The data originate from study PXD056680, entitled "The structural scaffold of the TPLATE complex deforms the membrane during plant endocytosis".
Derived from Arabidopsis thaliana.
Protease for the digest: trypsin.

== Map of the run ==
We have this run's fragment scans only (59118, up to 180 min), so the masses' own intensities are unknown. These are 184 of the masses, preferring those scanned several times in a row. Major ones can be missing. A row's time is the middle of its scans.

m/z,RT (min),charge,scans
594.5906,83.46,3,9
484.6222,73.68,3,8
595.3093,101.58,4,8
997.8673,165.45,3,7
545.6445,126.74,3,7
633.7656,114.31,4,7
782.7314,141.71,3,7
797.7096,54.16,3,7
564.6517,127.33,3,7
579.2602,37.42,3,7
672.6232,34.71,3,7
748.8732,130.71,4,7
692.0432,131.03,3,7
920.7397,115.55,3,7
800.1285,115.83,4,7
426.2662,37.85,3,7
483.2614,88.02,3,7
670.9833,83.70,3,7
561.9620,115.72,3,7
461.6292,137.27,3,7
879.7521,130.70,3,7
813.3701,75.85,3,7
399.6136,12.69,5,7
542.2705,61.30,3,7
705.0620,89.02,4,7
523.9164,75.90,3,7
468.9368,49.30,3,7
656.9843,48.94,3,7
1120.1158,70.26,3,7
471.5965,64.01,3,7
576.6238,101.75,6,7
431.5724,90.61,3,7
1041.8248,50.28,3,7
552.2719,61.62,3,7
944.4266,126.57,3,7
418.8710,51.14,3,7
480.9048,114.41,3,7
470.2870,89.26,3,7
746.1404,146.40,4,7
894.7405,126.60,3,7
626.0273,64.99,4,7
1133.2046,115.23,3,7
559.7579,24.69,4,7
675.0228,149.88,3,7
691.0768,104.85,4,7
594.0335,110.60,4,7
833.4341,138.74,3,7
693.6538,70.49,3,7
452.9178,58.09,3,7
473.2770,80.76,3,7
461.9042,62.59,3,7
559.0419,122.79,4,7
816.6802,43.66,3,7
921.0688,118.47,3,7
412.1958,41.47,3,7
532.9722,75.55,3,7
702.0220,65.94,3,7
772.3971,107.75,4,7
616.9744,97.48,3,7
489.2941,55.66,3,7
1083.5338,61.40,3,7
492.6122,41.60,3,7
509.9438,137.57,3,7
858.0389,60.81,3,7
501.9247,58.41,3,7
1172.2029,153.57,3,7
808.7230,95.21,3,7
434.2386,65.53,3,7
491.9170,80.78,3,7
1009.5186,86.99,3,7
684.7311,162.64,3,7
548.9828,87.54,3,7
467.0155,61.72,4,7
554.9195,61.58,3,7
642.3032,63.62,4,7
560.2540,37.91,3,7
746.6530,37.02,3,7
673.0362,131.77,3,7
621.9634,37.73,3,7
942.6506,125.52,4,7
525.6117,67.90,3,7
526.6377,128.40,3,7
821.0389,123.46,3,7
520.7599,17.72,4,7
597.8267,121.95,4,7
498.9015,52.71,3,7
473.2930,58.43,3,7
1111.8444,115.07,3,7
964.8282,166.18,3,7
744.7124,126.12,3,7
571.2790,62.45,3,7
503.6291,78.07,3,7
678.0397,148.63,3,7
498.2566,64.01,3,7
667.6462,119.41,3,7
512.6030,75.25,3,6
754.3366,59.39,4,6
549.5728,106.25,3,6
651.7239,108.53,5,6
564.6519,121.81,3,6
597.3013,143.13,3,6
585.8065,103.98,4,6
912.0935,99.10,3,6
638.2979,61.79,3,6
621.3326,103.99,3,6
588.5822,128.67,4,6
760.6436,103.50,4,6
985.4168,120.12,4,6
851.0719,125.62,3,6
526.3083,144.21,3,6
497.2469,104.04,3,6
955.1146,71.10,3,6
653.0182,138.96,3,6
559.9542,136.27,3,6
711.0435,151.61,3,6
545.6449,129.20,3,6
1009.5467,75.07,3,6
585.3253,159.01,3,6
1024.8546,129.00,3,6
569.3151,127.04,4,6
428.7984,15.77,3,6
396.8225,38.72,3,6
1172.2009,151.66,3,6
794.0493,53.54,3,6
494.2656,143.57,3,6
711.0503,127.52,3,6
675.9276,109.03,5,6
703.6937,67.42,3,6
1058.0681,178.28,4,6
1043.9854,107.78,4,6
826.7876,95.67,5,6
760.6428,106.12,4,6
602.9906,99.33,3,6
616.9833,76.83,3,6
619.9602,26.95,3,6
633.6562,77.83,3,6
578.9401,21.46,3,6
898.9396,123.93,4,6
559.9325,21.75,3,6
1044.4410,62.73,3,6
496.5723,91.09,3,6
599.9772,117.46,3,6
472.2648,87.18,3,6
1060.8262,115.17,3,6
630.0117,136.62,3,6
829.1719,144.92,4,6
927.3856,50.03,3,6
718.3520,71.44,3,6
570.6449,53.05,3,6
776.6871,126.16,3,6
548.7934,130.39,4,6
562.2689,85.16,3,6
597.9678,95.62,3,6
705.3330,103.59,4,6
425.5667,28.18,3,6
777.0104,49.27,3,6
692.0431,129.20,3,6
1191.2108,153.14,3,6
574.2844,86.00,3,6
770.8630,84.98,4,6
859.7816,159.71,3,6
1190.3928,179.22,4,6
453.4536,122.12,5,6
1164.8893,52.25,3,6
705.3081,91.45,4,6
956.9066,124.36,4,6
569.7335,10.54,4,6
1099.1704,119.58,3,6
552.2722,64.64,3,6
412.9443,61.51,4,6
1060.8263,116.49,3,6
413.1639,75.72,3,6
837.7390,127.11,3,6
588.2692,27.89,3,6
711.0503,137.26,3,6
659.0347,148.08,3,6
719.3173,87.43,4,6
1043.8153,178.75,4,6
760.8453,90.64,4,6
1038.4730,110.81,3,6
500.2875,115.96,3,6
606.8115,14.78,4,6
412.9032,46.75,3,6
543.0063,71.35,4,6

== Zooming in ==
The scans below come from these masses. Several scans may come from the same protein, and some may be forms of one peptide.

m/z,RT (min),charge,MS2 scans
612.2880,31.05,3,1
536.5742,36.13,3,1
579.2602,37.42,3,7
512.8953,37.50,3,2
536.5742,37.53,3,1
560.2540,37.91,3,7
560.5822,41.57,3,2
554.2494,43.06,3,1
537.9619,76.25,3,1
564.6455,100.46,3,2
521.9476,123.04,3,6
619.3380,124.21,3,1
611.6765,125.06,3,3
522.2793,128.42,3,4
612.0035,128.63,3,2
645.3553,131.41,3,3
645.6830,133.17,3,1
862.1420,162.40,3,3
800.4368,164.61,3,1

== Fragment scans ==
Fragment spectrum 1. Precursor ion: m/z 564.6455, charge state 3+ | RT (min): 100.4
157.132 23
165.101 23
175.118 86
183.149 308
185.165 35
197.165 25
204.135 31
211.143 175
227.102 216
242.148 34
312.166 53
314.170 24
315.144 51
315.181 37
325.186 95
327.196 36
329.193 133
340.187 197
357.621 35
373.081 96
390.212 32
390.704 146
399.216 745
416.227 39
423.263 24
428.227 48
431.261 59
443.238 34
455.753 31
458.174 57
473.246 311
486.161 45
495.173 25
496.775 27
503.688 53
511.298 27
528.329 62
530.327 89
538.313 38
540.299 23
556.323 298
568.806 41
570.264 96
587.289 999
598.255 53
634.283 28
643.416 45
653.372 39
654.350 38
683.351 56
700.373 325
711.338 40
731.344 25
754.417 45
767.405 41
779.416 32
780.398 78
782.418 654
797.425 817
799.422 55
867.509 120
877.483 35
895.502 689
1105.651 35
Best hit: KWQIPEIPLNGSPGR [high, 99%]
Assigned peaks:
| m/z | ion |
|---|---|
| 165.101 | y3^2 |
| 175.118 | y1 |
| 183.149 | int(IP-28) |
| 211.143 | int(IP) |
| 227.102 | int(PE) |
| 242.148 | int(QI) |
| 312.166 | y3-17 |
| 315.144 | int(WQ) |
| 315.181 | b2 |
| 325.186 | int(PLN) |
| 329.193 | y3 |
| 340.187 | int(IPE) |
| 390.212 | y8-18^2 |
| 390.704 | y8-17^2 |
| 399.216 | y8^2 |
| 416.227 | y4 |
| 428.227 | int(WQI) |
| 443.238 | b3 |
| 473.246 | y5 |
| 528.329 | a4 |
| 538.313 | b4-18 |
| 556.323 | b4 |
| 568.806 | y11^2 |
| 570.264 | y6-17 |
| 587.289 | y6 |
| 653.372 | b5 |
| 683.351 | y7-17 |
| 700.373 | y7 |
| 779.416 | y8-18 |
| 780.398 | y8-17 |
| 782.418 | b6 |
| 797.425 | y8 |
| 867.509 | a7 |
| 895.502 | b7 |

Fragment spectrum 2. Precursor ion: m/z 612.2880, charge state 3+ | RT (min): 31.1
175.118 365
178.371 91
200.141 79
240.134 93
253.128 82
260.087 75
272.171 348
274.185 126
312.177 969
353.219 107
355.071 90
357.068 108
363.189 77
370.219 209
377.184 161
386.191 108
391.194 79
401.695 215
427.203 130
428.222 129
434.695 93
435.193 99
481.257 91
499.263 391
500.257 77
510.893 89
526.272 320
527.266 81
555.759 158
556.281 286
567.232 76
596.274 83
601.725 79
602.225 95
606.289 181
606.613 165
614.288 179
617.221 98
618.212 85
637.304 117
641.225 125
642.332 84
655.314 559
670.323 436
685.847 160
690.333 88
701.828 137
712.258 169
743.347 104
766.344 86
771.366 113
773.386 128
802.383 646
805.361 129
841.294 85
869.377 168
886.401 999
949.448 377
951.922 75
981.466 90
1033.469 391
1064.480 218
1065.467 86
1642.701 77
Best hit: RAAAEGNTDFFEVDHR [high, 99%]
Assigned peaks:
| m/z | ion |
|---|---|
| 175.118 | y1 |
| 312.177 | y2 |
| 370.219 | b4 |
| 377.184 | b8-18^2 |
| 386.191 | b8^2 |
| 401.695 | y6^2 |
| 427.203 | y3 |
| 434.695 | b9-18^2 |
| 435.193 | b9-17^2 |
| 481.257 | b5-18 |
| 499.263 | b5 |
| 526.272 | y4 |
| 556.281 | b6 |
| 606.289 | precursor-18^3 |
| 606.613 | precursor-17^3 |
| 637.304 | y5-18 |
| 642.332 | a7 |
| 655.314 | y5 |
| 670.323 | b7 |
| 771.366 | b8 |
| 802.383 | y6 |
| 869.377 | b9-17 |
| 886.401 | b9 |
| 949.448 | y7 |
| 1033.469 | b10 |
| 1064.480 | y8 |
| 1642.701 | b15-18 |

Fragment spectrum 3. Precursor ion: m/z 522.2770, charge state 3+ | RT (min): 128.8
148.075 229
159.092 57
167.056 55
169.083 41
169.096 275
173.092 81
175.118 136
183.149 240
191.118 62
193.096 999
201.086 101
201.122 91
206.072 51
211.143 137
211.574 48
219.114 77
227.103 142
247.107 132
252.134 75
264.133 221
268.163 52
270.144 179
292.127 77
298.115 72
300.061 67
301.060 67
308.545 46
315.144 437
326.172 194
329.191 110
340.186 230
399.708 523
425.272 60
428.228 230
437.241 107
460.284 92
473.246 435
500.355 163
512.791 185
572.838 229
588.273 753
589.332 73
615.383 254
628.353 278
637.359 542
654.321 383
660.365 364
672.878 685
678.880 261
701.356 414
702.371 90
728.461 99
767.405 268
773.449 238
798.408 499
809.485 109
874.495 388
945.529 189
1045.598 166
Compared with scan 1, the neutral mass is about 127.11 Da lighter. Recurring here: that scan's y1, y3 and y5.
Best hit: WQIPEIPLN[Deamidated]GSPGR [high, 99%]
Assigned peaks:
| m/z | ion |
|---|---|
| 159.092 | W immonium |
| 175.118 | y1 |
| 298.115 | b2-17 |
| 315.144 | b2 |
| 326.172 | int(PLN[Deamidated]) |
| 329.191 | y3 |
| 340.186 | int(IPE) |
| 399.708 | y8^2 |
| 428.228 | b3 |
| 437.241 | int(PEIP) |
| 473.246 | y5 |
| 588.273 | y6 |
| 654.321 | b5 |
| 701.356 | y7 |
| 767.405 | b6 |
| 798.408 | y8 |

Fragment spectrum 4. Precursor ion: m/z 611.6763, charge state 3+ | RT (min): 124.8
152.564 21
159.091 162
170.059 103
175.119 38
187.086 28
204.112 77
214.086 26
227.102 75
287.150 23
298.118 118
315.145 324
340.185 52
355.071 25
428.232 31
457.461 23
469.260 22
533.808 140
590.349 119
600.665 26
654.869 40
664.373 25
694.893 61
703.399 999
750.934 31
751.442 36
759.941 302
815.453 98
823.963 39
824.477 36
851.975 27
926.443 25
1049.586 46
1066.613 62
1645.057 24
Compared with scan 3, this peptide measures about 268.20 Da heavier. The peaks in common include that scan's b2, b3 and y1. Moved by the same mass, divided by the ion's charge: that scan's y8 to 1066.613 (y10 here), y8^2 to 533.808 (y10^2 here).
Best hit: WQIPEIPLNGSPGRLR [fairly high, 90%]
Assigned peaks:
| m/z | ion |
|---|---|
| 159.091 | W immonium |
| 175.119 | y1 |
| 227.102 | int(PE) |
| 287.150 | a2 |
| 298.118 | b2-17 |
| 315.145 | b2 |
| 340.185 | int(IPE) |
| 428.232 | b3 |
| 533.808 | y10^2 |
| 590.349 | y11^2 |
| 654.869 | y12^2 |
| 703.399 | y13^2 |
| 750.934 | y14-18^2 |
| 751.442 | y14-18^2+i |
| 759.941 | y14^2 |
| 815.453 | y15-17^2 |
| 823.963 | y15^2 |
| 1049.586 | y10-17 |
| 1066.613 | y10 |

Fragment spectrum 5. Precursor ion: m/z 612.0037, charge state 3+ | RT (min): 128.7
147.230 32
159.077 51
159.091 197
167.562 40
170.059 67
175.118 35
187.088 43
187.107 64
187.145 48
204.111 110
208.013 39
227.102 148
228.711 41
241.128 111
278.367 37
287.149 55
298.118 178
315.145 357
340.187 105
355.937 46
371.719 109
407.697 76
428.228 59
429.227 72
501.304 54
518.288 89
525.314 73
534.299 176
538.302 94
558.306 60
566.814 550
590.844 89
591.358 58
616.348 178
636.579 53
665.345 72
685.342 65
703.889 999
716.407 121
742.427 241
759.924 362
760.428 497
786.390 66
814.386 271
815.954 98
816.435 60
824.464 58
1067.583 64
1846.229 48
Against scan 4, this peptide measures about 0.98 Da heavier. Shared peaks include that scan's b2, b3 and y1. Shifted by that mass, divided by the ion's charge: scan 4's y10 to 1067.583, y10^2 to 534.299, y11^2 to 590.844, y13^2 to 703.889, y14^2 to 760.428.
Best hit: WQIPEIPLN[Deamidated]GSPGRLR [high, 98%]
Assigned peaks:
| m/z | ion |
|---|---|
| 159.091 | W immonium |
| 175.118 | y1 |
| 227.102 | int(PE) |
| 287.149 | a2 |
| 298.118 | b2-17 |
| 315.145 | b2 |
| 340.187 | int(IPE) |
| 371.719 | y7^2 |
| 428.228 | b3 |
| 429.227 | y8^2 |
| 534.299 | y10^2 |
| 590.844 | y11^2 |
| 665.345 | int(PEIPLN[Deamidated]) |
| 703.889 | y13^2 |
| 742.427 | y7 |
| 760.428 | y14^2 |
| 815.954 | y15-17^2 |
| 824.464 | y15^2 |
| 1067.583 | y10 |

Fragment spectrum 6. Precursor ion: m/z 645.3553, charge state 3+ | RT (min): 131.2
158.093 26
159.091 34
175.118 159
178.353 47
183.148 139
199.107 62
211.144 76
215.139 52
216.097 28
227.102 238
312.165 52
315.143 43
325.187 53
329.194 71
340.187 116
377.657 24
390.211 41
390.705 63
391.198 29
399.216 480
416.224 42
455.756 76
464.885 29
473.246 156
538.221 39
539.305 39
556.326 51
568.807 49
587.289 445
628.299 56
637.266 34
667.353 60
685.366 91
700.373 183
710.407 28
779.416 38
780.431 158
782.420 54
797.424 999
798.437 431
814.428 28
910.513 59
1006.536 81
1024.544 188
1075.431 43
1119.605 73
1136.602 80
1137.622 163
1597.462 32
Compared with scan 1, this peptide measures about 242.13 Da heavier. Recurring here: that scan's y3, y4, y5, y6, y7, y8, y8^2 and y11^2. Moved by the same mass: scan 1's b3 to 685.366 (b5 here), b6 to 1024.544 (b8 here), b7 to 1137.622 (b9 here).
Best hit: ELKWQIPEIPLNGSPGR [high, 99%]
Assigned peaks:
| m/z | ion |
|---|---|
| 158.093 | y1-17 |
| 159.091 | W immonium |
| 175.118 | y1 |
| 183.148 | int(IP-28) |
| 199.107 | int(PE-28) |
| 211.144 | int(IP) |
| 215.139 | a2 |
| 227.102 | int(PE) |
| 312.165 | y3-17 |
| 315.143 | int(WQ) |
| 325.187 | int(PLN) |
| 329.194 | y3 |
| 340.187 | int(IPE) |
| 390.211 | y8-18^2 |
| 390.705 | y8-17^2 |
| 399.216 | y8^2 |
| 416.224 | y4 |
| 455.756 | y9^2 |
| 473.246 | y5 |
| 556.326 | int(LKWQ) |
| 568.807 | y11^2 |
| 587.289 | y6 |
| 667.353 | b5-18 |
| 685.366 | b5 |
| 700.373 | y7 |
| 779.416 | y8-18 |
| 780.431 | b6-18 |
| 782.420 | y14^2 |
| 797.424 | y8 |
| 910.513 | y9 |
| 1006.536 | b8-18 |
| 1024.544 | b8 |
| 1119.605 | b9-18 |
| 1136.602 | y11 |
| 1137.622 | b9 |

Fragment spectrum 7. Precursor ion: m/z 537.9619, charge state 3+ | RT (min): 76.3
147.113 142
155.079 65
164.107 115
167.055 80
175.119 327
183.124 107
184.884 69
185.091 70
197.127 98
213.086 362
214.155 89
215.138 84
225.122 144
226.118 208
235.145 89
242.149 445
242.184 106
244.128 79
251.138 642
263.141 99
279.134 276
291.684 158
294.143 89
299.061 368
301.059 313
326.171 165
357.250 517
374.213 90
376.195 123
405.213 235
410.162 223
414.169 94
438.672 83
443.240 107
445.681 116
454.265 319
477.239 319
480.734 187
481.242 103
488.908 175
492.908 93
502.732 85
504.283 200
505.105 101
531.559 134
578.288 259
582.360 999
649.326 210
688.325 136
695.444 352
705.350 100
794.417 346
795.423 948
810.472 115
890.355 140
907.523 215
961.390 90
Best hit: IQYVSNPDLPQPLK [high, 99%]
Assigned peaks:
| m/z | ion |
|---|---|
| 147.113 | y1 |
| 214.155 | a2 |
| 225.122 | b2-17 |
| 242.149 | b2 |
| 242.184 | y2-18 |
| 291.684 | y5^2 |
| 326.171 | int(PDL) |
| 357.250 | y3 |
| 405.213 | b3 |
| 454.265 | y8^2 |
| 504.283 | b4 |
| 582.360 | y5 |
| 688.325 | b6-17 |
| 695.444 | y6 |
| 705.350 | b6 |
| 810.472 | y7 |
| 907.523 | y8 |

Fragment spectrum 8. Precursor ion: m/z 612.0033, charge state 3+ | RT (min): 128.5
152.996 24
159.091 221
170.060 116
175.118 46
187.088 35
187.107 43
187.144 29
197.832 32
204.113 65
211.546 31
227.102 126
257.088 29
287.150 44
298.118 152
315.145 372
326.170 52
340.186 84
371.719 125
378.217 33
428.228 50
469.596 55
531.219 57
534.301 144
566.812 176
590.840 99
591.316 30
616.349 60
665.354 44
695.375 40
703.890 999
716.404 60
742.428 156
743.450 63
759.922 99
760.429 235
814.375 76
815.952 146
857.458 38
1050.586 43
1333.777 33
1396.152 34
Same precursor as scan 5 and at about the same time. Shared peaks include scan 5's b3, y1, y7, y7^2, y10^2, y11^2, y13^2 and y14^2.
Best hit: WQIPEIPLN[Deamidated]GSPGRLR [fairly high, 90%]
Assigned peaks:
| m/z | ion |
|---|---|
| 159.091 | W immonium |
| 175.118 | y1 |
| 227.102 | int(PE) |
| 287.150 | a2 |
| 298.118 | b2-17 |
| 315.145 | b2 |
| 326.170 | int(PLN[Deamidated]) |
| 340.186 | int(IPE) |
| 371.719 | y7^2 |
| 428.228 | b3 |
| 469.596 | y13^3 |
| 534.301 | y10^2 |
| 590.840 | y11^2 |
| 695.375 | y13-17^2 |
| 703.890 | y13^2 |
| 742.428 | y7 |
| 760.429 | y14^2 |
| 815.952 | y15-17^2 |
| 857.458 | y8 |

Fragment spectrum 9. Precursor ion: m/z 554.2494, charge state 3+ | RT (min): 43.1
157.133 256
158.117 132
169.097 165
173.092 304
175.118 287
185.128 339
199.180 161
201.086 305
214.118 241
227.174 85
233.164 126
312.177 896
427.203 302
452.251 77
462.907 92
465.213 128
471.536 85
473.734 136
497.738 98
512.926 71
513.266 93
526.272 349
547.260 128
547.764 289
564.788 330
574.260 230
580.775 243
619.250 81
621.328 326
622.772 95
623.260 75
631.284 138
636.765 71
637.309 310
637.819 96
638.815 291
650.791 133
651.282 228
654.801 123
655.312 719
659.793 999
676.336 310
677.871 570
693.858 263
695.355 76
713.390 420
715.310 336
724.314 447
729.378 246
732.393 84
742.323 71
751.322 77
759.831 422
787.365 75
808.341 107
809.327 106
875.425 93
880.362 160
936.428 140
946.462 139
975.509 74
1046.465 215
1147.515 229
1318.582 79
Relative to scan 2, this peptide measures about 174.12 Da lighter. Recurring here: that scan's y1, y2, y3, y4 and y5.
Best hit: AAAEGNTD[Dehydrated]FFEVDHR [medium, 80%]
Assigned peaks:
| m/z | ion |
|---|---|
| 173.092 | int(AE-28) |
| 175.118 | y1 |
| 201.086 | int(AE) |
| 214.118 | b3 |
| 312.177 | y2 |
| 427.203 | y3 |
| 526.272 | y4 |
| 574.260 | y9^2 |
| 622.772 | y10-17^2 |
| 631.284 | y10^2 |
| 637.309 | y5-18 |
| 650.791 | y11-18^2 |
| 651.282 | y11-17^2 |
| 655.312 | y5 |
| 659.793 | y11^2 |
| 715.310 | y12-18^2 |
| 724.314 | y12^2 |
| 751.322 | y13-17^2 |
| 759.831 | y13^2 |
| 1046.465 | y8 |
| 1147.515 | y9 |
| 1318.582 | y11 |

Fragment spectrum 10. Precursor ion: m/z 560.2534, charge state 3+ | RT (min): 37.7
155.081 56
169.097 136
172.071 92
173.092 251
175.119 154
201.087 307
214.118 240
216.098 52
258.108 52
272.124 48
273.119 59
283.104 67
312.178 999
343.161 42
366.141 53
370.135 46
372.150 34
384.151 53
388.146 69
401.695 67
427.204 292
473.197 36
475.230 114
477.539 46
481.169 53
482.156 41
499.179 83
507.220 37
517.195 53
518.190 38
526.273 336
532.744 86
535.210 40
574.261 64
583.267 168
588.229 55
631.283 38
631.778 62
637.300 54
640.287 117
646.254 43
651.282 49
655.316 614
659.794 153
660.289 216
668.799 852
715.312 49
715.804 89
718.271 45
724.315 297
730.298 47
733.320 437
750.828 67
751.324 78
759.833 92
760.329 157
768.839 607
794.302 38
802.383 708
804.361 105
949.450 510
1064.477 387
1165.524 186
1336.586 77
Compared with scan 2, the neutral mass is about 156.10 Da lighter. Shared peaks include that scan's y2, y3, y4, y5, y6, y6^2, y7 and y8. Moved by the same mass: that scan's b4 to 214.118 (b3 here), b5 to 343.161 (b4 here), b9 to 730.298 (b8 here).
Best hit: AAAEGNTDFFEVDHR [high, 99%]
Assigned peaks:
| m/z | ion |
|---|---|
| 172.071 | int(GN) |
| 173.092 | int(AE-28) |
| 175.119 | y1 |
| 201.087 | int(AE) |
| 214.118 | b3 |
| 216.098 | int(NT) |
| 258.108 | int(AEG) |
| 272.124 | int(AAE) |
| 273.119 | int(GNT) |
| 312.178 | y2 |
| 343.161 | b4 |
| 372.150 | int(AEGN) |
| 388.146 | int(GNTD) |
| 401.695 | y6^2 |
| 427.204 | y3 |
| 475.230 | y7^2 |
| 526.273 | y4 |
| 532.744 | y8^2 |
| 574.261 | y9-18^2 |
| 583.267 | y9^2 |
| 631.283 | y10-18^2 |
| 631.778 | y10-17^2 |
| 637.300 | y5-18 |
| 640.287 | y10^2 |
| 655.316 | y5 |
| 659.794 | y11-18^2 |
| 660.289 | y11-17^2 |
| 668.799 | y11^2 |
| 724.315 | y12-18^2 |
| 730.298 | b8 |
| 733.320 | y12^2 |
| 759.833 | y13-18^2 |
| 760.329 | y13-17^2 |
| 768.839 | y13^2 |
| 802.383 | y6 |
| 804.361 | y14^2 |
| 949.450 | y7 |
| 1064.477 | y8 |
| 1165.524 | y9 |
| 1336.586 | y11 |

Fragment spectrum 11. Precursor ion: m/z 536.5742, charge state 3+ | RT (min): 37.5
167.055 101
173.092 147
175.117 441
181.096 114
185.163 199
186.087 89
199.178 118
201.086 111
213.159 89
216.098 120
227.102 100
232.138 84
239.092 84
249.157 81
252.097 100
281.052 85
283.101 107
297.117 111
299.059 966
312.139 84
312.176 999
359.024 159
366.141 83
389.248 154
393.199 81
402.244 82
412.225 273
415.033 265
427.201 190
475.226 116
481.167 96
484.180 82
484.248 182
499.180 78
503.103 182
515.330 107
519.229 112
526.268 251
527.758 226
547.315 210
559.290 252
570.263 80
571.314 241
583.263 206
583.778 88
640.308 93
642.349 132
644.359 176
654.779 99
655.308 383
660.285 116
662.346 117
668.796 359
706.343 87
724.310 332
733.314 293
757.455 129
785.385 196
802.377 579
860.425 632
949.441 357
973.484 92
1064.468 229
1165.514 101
Compared with scan 10, this peptide measures about 71.04 Da lighter. The peaks in common include that scan's y6, y7, y7^2, y8, y9, y9^2, y11^2 and y12^2.
Best hit: AAEGNTDFFEVDHR [high, 99%]
Assigned peaks:
| m/z | ion |
|---|---|
| 175.117 | y1 |
| 312.176 | y2 |
| 427.201 | y3 |
| 475.226 | y7^2 |
| 526.268 | y4 |
| 583.263 | y9^2 |
| 655.308 | y5 |
| 660.285 | y11-17^2 |
| 668.796 | y11^2 |
| 724.310 | y12-18^2 |
| 733.314 | y12^2 |
| 802.377 | y6 |
| 949.441 | y7 |
| 1064.468 | y8 |
| 1165.514 | y9 |

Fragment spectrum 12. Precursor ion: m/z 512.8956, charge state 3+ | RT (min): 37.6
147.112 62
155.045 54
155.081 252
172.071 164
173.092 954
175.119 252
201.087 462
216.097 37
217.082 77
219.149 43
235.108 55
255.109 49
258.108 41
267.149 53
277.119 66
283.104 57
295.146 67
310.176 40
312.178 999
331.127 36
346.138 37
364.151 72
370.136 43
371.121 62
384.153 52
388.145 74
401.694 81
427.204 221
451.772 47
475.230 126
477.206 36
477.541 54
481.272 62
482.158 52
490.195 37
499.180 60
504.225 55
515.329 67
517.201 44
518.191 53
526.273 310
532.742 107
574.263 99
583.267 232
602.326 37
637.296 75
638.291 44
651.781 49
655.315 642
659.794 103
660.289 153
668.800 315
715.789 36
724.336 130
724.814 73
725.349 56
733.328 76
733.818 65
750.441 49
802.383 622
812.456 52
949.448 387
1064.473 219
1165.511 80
Compared with scan 11, this peptide measures about 71.04 Da lighter. Shared peaks include scan 11's y5, y6, y7, y7^2, y8, y9^2, y11^2 and y12^2.
Best hit: AEGNTDFFEVDHR [high, 99%]
Assigned peaks:
| m/z | ion |
|---|---|
| 172.071 | int(GN) |
| 173.092 | a2 |
| 175.119 | y1 |
| 201.087 | b2 |
| 216.097 | int(NT) |
| 217.082 | int(TD) |
| 258.108 | b3 |
| 267.149 | int(FF-28) |
| 277.119 | int(FE) |
| 295.146 | int(FF) |
| 312.178 | y2 |
| 331.127 | int(NTD) |
| 346.138 | int(TDF-18) |
| 364.151 | int(TDF) |
| 388.145 | int(GNTD) |
| 401.694 | y6^2 |
| 427.204 | y3 |
| 475.230 | y7^2 |
| 526.273 | y4 |
| 532.742 | y8^2 |
| 574.263 | y9-18^2 |
| 583.267 | y9^2 |
| 638.291 | y5-17 |
| 655.315 | y5 |
| 659.794 | y11-18^2 |
| 660.289 | y11-17^2 |
| 668.800 | y11^2 |
| 724.814 | y12-17^2 |
| 733.328 | y12^2 |
| 802.383 | y6 |
| 949.448 | y7 |
| 1064.473 | y8 |

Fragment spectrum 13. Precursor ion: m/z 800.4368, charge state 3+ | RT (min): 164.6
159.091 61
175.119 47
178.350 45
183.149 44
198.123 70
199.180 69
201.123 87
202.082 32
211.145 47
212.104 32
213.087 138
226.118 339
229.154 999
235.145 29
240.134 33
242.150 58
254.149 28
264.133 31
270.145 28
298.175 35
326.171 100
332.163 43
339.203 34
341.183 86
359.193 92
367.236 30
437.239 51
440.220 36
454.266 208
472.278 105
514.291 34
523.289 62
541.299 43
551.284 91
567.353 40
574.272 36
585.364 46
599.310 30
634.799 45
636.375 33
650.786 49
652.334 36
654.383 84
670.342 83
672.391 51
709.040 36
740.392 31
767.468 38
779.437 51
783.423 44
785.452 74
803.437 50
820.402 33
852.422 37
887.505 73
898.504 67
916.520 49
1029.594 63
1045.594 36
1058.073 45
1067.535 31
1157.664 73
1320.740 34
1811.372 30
Best hit: ISGTLLSLMIQYVSNPDLPQPL [high, 99%]
Assigned peaks:
| m/z | ion |
|---|---|
| 198.123 | int(PQ-28) |
| 201.123 | b2 |
| 202.082 | int(SN) |
| 211.145 | y2-18 |
| 212.104 | int(NP) |
| 213.087 | int(PD) |
| 226.118 | int(PQ) |
| 229.154 | y2 |
| 240.134 | b3-18 |
| 242.150 | int(IQ) |
| 326.171 | int(PDL) |
| 332.163 | int(SLM) |
| 339.203 | y3-18 |
| 341.183 | b4-18 |
| 359.193 | b4 |
| 437.239 | y4-17 |
| 454.266 | y4 |
| 472.278 | b5 |
| 551.284 | int(PDLPQ) |
| 567.353 | y5 |
| 585.364 | b6 |
| 654.383 | b7-18 |
| 672.391 | b7 |
| 767.468 | b8-18 |
| 779.437 | y7 |
| 898.504 | b9-18 |
| 916.520 | b9 |
| 1029.594 | b10 |
| 1157.664 | b11 |
| 1320.740 | b12 |

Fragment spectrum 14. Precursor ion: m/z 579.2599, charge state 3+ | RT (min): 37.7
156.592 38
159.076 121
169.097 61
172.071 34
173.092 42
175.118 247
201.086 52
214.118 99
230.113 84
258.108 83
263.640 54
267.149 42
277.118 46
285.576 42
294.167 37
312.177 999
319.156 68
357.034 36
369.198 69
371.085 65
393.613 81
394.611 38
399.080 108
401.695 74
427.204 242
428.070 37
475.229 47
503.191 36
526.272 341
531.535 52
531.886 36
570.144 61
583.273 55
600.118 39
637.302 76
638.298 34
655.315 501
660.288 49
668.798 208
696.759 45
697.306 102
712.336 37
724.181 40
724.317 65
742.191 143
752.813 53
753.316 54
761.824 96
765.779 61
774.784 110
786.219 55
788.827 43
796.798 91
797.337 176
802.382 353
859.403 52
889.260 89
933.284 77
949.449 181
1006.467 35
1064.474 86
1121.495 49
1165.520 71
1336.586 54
Compared with scan 10, the neutral mass is about 57.02 Da heavier. The peaks in common include that scan's y6, y6^2, y7, y7^2, y8, y9, y11 and y11^2. Moved by the same mass, divided by the ion's charge: that scan's y12^2 to 761.824.
Best hit: AAAE[Carbamidomethyl]GNTDFFEVDHR [medium, 65%]
Assigned peaks:
| m/z | ion |
|---|---|
| 156.592 | y2^2 |
| 172.071 | int(GN) |
| 175.118 | y1 |
| 214.118 | b3 |
| 230.113 | int(AE[Carbamidomethyl]-28) |
| 258.108 | int(AE[Carbamidomethyl]) |
| 263.640 | y4^2 |
| 277.118 | int(FE) |
| 294.167 | y2-18 |
| 312.177 | y2 |
| 319.156 | y5-18^2 |
| 401.695 | y6^2 |
| 427.204 | y3 |
| 475.229 | y7^2 |
| 526.272 | y4 |
| 637.302 | y5-18 |
| 655.315 | y5 |
| 660.288 | y11-17^2 |
| 668.798 | y11^2 |
| 753.316 | y12-17^2 |
| 761.824 | y12^2 |
| 788.827 | y13-17^2 |
| 802.382 | y6 |
| 949.449 | y7 |
| 1064.474 | y8 |
| 1165.520 | y9 |
| 1336.586 | y11 |

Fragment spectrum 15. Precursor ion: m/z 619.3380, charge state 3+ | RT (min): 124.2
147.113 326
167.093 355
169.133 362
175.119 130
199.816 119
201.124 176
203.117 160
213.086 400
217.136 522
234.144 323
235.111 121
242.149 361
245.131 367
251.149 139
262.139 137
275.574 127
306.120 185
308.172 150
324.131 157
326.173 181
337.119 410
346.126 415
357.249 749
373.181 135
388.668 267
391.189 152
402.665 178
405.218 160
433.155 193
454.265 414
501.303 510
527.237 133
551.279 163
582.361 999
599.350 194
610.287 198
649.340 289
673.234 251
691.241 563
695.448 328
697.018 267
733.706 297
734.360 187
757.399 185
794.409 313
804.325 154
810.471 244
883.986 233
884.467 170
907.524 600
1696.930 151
Against scan 7, the neutral mass is about 244.13 Da heavier. Shared peaks include scan 7's y1, y3, y5, y6, y7, y8 and y8^2. Moved by the same mass: scan 7's b3 to 649.340 (b5 here).
Best hit: LMIQYVSNPDLPQPLK [high, 99%]
Assigned peaks:
| m/z | ion |
|---|---|
| 147.113 | y1 |
| 217.136 | a2 |
| 245.131 | b2 |
| 326.173 | int(PDL) |
| 357.249 | y3 |
| 454.265 | y8^2 |
| 551.279 | int(PDLPQ) |
| 582.361 | y5 |
| 649.340 | b5 |
| 695.448 | y6 |
| 810.471 | y7 |
| 907.524 | y8 |

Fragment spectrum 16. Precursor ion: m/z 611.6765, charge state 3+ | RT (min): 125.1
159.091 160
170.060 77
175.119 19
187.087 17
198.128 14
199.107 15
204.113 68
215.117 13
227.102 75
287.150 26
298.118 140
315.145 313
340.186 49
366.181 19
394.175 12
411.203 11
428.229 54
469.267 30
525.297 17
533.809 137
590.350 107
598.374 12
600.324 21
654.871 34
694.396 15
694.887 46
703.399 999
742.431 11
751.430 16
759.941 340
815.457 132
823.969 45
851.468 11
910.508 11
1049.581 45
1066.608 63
The same precursor as scan 4 and at about the same time. Shared peaks include that scan's y1, y10, y10^2, y11^2, y12^2, y13^2, y14^2 and y15^2.
Best hit: WQIPEIPLNGSPGRLR [high, 99%]
Assigned peaks:
| m/z | ion |
|---|---|
| 159.091 | W immonium |
| 175.119 | y1 |
| 199.107 | int(PE-28) |
| 227.102 | int(PE) |
| 287.150 | a2 |
| 298.118 | b2-17 |
| 315.145 | b2 |
| 340.186 | int(IPE) |
| 411.203 | b3-17 |
| 428.229 | b3 |
| 469.267 | y13^3 |
| 525.297 | y10-17^2 |
| 533.809 | y10^2 |
| 590.350 | y11^2 |
| 598.374 | y5 |
| 654.871 | y12^2 |
| 694.396 | y13-18^2 |
| 694.887 | y13-17^2 |
| 703.399 | y13^2 |
| 742.431 | y7 |
| 751.430 | y14-17^2 |
| 759.941 | y14^2 |
| 815.457 | y15-17^2 |
| 823.969 | y15^2 |
| 1049.581 | y10-17 |
| 1066.608 | y10 |

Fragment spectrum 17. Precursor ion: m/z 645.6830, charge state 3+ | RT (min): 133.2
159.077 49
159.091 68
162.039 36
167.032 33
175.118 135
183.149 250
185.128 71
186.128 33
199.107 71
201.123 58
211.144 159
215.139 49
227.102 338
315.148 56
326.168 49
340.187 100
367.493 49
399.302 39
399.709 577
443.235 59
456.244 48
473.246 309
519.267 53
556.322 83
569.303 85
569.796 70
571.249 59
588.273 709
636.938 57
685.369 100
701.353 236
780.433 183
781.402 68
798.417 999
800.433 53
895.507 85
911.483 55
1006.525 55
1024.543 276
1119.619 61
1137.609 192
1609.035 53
Compared with scan 6, the neutral mass is about 0.98 Da heavier. Shared peaks include scan 6's b5, b8, b9, y1 and y5. Moved by the same mass, divided by the ion's charge: scan 6's y6 to 588.273, y7 to 701.353, y8 to 798.417, y8^2 to 399.709, y9 to 911.483.
Best hit: ELKWQIPEIPLN[Deamidated]GSPGR [high, 99%]
Assigned peaks:
| m/z | ion |
|---|---|
| 159.091 | W immonium |
| 175.118 | y1 |
| 183.149 | int(IP-28) |
| 199.107 | int(PE-28) |
| 211.144 | int(IP) |
| 215.139 | a2 |
| 227.102 | int(PE) |
| 326.168 | int(PLN[Deamidated]) |
| 340.187 | int(IPE) |
| 399.709 | y8^2 |
| 456.244 | y9^2 |
| 473.246 | y5 |
| 556.322 | int(LKWQ) |
| 569.303 | y11^2 |
| 571.249 | y6-17 |
| 588.273 | y6 |
| 685.369 | b5 |
| 701.353 | y7 |
| 780.433 | b6-18 |
| 798.417 | y8 |
| 895.507 | b7 |
| 911.483 | y9 |
| 1006.525 | b8-18 |
| 1024.543 | b8 |
| 1119.619 | b9-18 |
| 1137.609 | b9 |

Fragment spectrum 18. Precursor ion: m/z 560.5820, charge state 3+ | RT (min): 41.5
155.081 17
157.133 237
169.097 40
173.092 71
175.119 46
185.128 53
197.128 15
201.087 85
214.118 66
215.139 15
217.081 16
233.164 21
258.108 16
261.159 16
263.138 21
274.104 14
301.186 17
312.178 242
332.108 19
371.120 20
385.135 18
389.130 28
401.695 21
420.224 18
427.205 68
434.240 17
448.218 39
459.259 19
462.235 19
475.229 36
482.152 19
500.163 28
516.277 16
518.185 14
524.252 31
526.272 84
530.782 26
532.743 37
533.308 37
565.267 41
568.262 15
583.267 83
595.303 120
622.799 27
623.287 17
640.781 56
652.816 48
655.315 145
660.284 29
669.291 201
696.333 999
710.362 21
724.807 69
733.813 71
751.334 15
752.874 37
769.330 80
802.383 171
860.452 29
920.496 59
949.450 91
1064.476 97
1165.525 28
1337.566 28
Compared with scan 10, the neutral mass is about 0.99 Da heavier. Recurring here: that scan's y6, y6^2, y7, y7^2, y8, y8^2, y9 and y9^2. Moved by the same mass, divided by the ion's charge: scan 10's y10^2 to 640.781, y11 to 1337.566, y11^2 to 669.291, y12^2 to 733.813, y13^2 to 769.330.
Best hit: AAAEGN[Deamidated]TDFFEVDHR [high, 99%]
Assigned peaks:
| m/z | ion |
|---|---|
| 173.092 | int(AE-28) |
| 175.119 | y1 |
| 201.087 | int(AE) |
| 214.118 | b3 |
| 217.081 | int(N[Deamidated]T) |
| 258.108 | int(AEG) |
| 274.104 | int(GN[Deamidated]T) |
| 312.178 | y2 |
| 332.108 | int(N[Deamidated]TD) |
| 389.130 | int(GN[Deamidated]TD) |
| 401.695 | y6^2 |
| 427.205 | y3 |
| 475.229 | y7^2 |
| 526.272 | y4 |
| 532.743 | y8^2 |
| 583.267 | y9^2 |
| 640.781 | y10^2 |
| 655.315 | y5 |
| 660.284 | y11-18^2 |
| 669.291 | y11^2 |
| 724.807 | y12-18^2 |
| 733.813 | y12^2 |
| 769.330 | y13^2 |
| 802.383 | y6 |
| 949.450 | y7 |
| 1064.476 | y8 |
| 1165.525 | y9 |
| 1337.566 | y11 |

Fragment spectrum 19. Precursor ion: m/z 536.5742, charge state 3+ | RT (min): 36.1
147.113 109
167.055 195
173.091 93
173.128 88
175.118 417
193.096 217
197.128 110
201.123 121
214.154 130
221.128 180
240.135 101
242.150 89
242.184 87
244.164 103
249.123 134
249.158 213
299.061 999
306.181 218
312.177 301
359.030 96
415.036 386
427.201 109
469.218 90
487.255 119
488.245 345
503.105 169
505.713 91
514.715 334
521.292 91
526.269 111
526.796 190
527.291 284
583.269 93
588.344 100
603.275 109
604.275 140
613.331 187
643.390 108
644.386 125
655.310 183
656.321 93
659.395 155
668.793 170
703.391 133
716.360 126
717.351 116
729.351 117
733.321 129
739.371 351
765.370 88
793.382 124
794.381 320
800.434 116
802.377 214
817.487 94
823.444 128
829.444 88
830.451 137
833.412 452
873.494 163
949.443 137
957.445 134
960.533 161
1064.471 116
Same precursor as scan 11. Recurring here: scan 11's y4, y5, y6, y7, y8, y9^2, y11^2 and y12^2.
Best hit: AAEGNTDFFEVDHR [high, 99%]
Assigned peaks:
| m/z | ion |
|---|---|
| 175.118 | y1 |
| 312.177 | y2 |
| 427.201 | y3 |
| 526.269 | y4 |
| 583.269 | y9^2 |
| 655.310 | y5 |
| 668.793 | y11^2 |
| 733.321 | y12^2 |
| 802.377 | y6 |
| 949.443 | y7 |
| 1064.471 | y8 |

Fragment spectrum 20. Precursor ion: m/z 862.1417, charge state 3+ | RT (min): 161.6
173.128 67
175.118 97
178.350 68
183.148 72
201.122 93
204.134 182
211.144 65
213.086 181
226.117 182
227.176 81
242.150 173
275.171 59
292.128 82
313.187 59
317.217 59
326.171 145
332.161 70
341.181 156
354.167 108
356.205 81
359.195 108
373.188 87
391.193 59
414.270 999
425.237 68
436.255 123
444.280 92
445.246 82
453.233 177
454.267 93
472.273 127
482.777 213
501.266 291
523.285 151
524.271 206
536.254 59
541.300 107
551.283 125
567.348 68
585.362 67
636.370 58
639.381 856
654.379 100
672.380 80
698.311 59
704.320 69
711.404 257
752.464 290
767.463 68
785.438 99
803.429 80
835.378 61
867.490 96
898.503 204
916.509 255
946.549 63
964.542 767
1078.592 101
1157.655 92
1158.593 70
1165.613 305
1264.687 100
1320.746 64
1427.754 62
Best hit: none found

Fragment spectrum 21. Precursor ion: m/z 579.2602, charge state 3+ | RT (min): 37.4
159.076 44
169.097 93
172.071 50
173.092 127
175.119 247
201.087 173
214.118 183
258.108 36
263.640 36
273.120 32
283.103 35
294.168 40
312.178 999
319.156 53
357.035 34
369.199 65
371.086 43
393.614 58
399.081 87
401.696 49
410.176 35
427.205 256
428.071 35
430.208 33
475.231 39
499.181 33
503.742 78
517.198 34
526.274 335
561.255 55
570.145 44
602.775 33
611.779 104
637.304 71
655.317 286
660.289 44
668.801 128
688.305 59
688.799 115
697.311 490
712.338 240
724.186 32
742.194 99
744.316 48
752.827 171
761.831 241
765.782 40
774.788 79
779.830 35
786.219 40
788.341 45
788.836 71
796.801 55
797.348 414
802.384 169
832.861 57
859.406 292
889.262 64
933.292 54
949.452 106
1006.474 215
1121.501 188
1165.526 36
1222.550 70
Relative to scan 10, this peptide measures about 57.02 Da heavier. Recurring here: that scan's y2, y3, y4, y5, y6, y6^2, y7 and y7^2. Moved by the same mass, divided by the ion's charge: that scan's y8 to 1121.501, y8^2 to 561.255, y9 to 1222.550, y9^2 to 611.779, y10^2 to 668.801.
Best hit: AAAEGNTD[Carbamidomethyl]FFEVDHR [low, 55%]; AAAEGNTDFFE[Carbamidomethyl]VDHR [very low, 15%]
The peaks do not settle the modification site.
Assigned peaks for the first candidate:
| m/z | ion |
|---|---|
| 172.071 | int(GN) |
| 173.092 | int(AE-28) |
| 175.119 | y1 |
| 201.087 | int(AE) |
| 214.118 | b3 |
| 258.108 | int(AEG) |
| 263.640 | y4^2 |
| 273.120 | int(GNT) |
| 294.168 | y2-18 |
| 312.178 | y2 |
| 319.156 | y5-18^2 |
| 401.696 | y6^2 |
| 410.176 | y3-17 |
| 427.205 | y3 |
| 475.231 | y7^2 |
| 526.274 | y4 |
| 561.255 | y8^2 |
| 602.775 | y9-18^2 |
| 611.779 | y9^2 |
| 637.304 | y5-18 |
| 655.317 | y5 |
| 660.289 | y10-17^2 |
| 668.801 | y10^2 |
| 688.305 | y11-18^2 |
| 688.799 | y11-17^2 |
| 697.311 | y11^2 |
| 752.827 | y12-18^2 |
| 761.831 | y12^2 |
| 788.341 | y13-18^2 |
| 788.836 | y13-17^2 |
| 797.348 | y13^2 |
| 802.384 | y6 |
| 832.861 | y14^2 |
| 949.452 | y7 |
| 1121.501 | y8 |
| 1222.550 | y9 |

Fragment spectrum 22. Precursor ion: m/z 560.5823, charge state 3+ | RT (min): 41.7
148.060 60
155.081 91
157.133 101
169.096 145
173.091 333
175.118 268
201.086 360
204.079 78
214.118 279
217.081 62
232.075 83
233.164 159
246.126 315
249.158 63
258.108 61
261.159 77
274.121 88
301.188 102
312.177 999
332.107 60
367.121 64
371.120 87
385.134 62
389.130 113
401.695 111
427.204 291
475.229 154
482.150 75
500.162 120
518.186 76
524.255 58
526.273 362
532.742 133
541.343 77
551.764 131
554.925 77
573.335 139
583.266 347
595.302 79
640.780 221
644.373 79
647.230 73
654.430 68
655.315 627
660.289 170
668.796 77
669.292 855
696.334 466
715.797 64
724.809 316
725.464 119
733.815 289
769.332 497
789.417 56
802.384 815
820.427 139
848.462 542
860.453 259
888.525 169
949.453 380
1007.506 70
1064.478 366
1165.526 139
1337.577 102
Same precursor as scan 18 and at about the same time. The peaks in common include scan 18's y8^2, y9, y9^2, y10^2, y11, y11^2, y12^2 and y13^2.
Best hit: AAAEGN[Deamidated]TDFFEVDHR [high, 99%]
Assigned peaks:
| m/z | ion |
|---|---|
| 173.091 | int(AE-28) |
| 175.118 | y1 |
| 201.086 | int(AE) |
| 214.118 | b3 |
| 217.081 | int(N[Deamidated]T) |
| 258.108 | int(AEG) |
| 312.177 | y2 |
| 332.107 | int(N[Deamidated]TD) |
| 389.130 | int(GN[Deamidated]TD) |
| 401.695 | y6^2 |
| 427.204 | y3 |
| 475.229 | y7^2 |
| 526.273 | y4 |
| 532.742 | y8^2 |
| 583.266 | y9^2 |
| 640.780 | y10^2 |
| 655.315 | y5 |
| 660.289 | y11-18^2 |
| 669.292 | y11^2 |
| 724.809 | y12-18^2 |
| 733.815 | y12^2 |
| 769.332 | y13^2 |
| 802.384 | y6 |
| 949.453 | y7 |
| 1064.478 | y8 |
| 1165.526 | y9 |
| 1337.577 | y11 |

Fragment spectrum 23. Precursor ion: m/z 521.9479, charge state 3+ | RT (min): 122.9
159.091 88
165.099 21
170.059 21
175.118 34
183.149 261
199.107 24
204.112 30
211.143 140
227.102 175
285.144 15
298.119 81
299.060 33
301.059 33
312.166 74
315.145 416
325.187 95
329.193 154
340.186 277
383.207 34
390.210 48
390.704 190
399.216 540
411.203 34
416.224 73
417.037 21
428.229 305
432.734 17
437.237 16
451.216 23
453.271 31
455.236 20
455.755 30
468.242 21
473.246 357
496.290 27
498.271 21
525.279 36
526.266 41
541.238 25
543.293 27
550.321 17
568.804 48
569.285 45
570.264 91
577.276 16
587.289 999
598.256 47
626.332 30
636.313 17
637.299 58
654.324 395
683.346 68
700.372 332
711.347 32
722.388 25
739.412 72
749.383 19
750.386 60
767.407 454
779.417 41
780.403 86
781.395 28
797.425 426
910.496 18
Compared with scan 3, this peptide measures about 0.99 Da lighter. Shared peaks include that scan's b2, b3, b5, b6, y1, y3 and y5. Shifted by that mass, divided by the ion's charge: that scan's y6 to 587.289, y7 to 700.372, y8 to 797.425, y8^2 to 399.216.
Best hit: WQIPEIPLNGSPGR [high, 99%]
Assigned peaks:
| m/z | ion |
|---|---|
| 159.091 | W immonium |
| 165.099 | y3^2 |
| 175.118 | y1 |
| 183.149 | int(IP-28) |
| 199.107 | int(PE-28) |
| 211.143 | int(IP) |
| 227.102 | int(PE) |
| 285.144 | y6-18^2 |
| 298.119 | b2-17 |
| 312.166 | y3-17 |
| 315.145 | b2 |
| 325.187 | int(PLN) |
| 329.193 | y3 |
| 340.186 | int(IPE) |
| 390.210 | y8-18^2 |
| 390.704 | y8-17^2 |
| 399.216 | y8^2 |
| 411.203 | b3-17 |
| 416.224 | y4 |
| 428.229 | b3 |
| 437.237 | int(PEIP) |
| 453.271 | int(IPEI) |
| 455.236 | y5-18 |
| 455.755 | y9^2 |
| 468.242 | int(QIPE) |
| 473.246 | y5 |
| 525.279 | b4 |
| 550.321 | int(PEIPL) |
| 568.804 | y11^2 |
| 570.264 | y6-17 |
| 587.289 | y6 |
| 626.332 | a5 |
| 636.313 | b5-18 |
| 637.299 | b5-17 |
| 654.324 | b5 |
| 683.346 | y7-17 |
| 700.372 | y7 |
| 739.412 | a6 |
| 750.386 | b6-17 |
| 767.407 | b6 |
| 779.417 | y8-18 |
| 780.403 | y8-17 |
| 797.425 | y8 |

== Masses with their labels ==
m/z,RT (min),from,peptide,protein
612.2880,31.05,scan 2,RAAAEGNTDFFEVDHR,hypothetical protein (A0A178UDG0)
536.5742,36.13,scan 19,AAEGNTDFFEVDHR,hypothetical protein (A0A178UDG0)
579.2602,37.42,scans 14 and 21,AAAE[Carbamidomethyl]GNTDFFEVDHR (uncertain),"hypothetical protein (A0A178UDG0), if the peptide is right"
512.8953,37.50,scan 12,AEGNTDFFEVDHR,hypothetical protein (A0A178UDG0)
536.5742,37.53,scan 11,AAEGNTDFFEVDHR,hypothetical protein (A0A178UDG0)
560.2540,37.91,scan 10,AAAEGNTDFFEVDHR,hypothetical protein (A0A178UDG0)
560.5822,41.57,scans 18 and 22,AAAEGN[Deamidated]TDFFEVDHR,hypothetical protein (A0A178UDG0)
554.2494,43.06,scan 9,AAAEGNTD[Dehydrated]FFEVDHR (uncertain),"hypothetical protein (A0A178UDG0), if the peptide is right"
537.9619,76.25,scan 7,IQYVSNPDLPQPLK,hypothetical protein (A0A178UDG0)
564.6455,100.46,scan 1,KWQIPEIPLNGSPGR,hypothetical protein (A0A178UDG0)
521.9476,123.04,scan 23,WQIPEIPLNGSPGR,hypothetical protein (A0A178UDG0)
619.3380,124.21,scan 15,LMIQYVSNPDLPQPLK,hypothetical protein (A0A178UDG0)
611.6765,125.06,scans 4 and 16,WQIPEIPLNGSPGRLR,hypothetical protein (A0A178UDG0)
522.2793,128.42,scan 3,WQIPEIPLN[Deamidated]GSPGR,hypothetical protein (A0A178UDG0)
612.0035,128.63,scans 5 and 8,WQIPEIPLN[Deamidated]GSPGRLR,hypothetical protein (A0A178UDG0)
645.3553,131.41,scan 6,ELKWQIPEIPLNGSPGR,hypothetical protein (A0A178UDG0)
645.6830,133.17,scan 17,ELKWQIPEIPLN[Deamidated]GSPGR,hypothetical protein (A0A178UDG0)
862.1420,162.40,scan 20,unknown,-
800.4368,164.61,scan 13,ISGTLLSLMIQYVSNPDLPQPL,hypothetical protein (A0A178UDG0)

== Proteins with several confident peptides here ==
- Scans 1, 2, 3, 4, 5, 6, 7, 8, 10, 11, 12, 13, 15, 16, 17, 18, 19, 22 and 23: 11 peptides of hypothetical protein (AXX17_At5g56720, A0A178UDG0). These scans cover residues 517-539, 568-586 and 622-637 of its 646 residues. Scans 9, 14 and 21 may belong here too.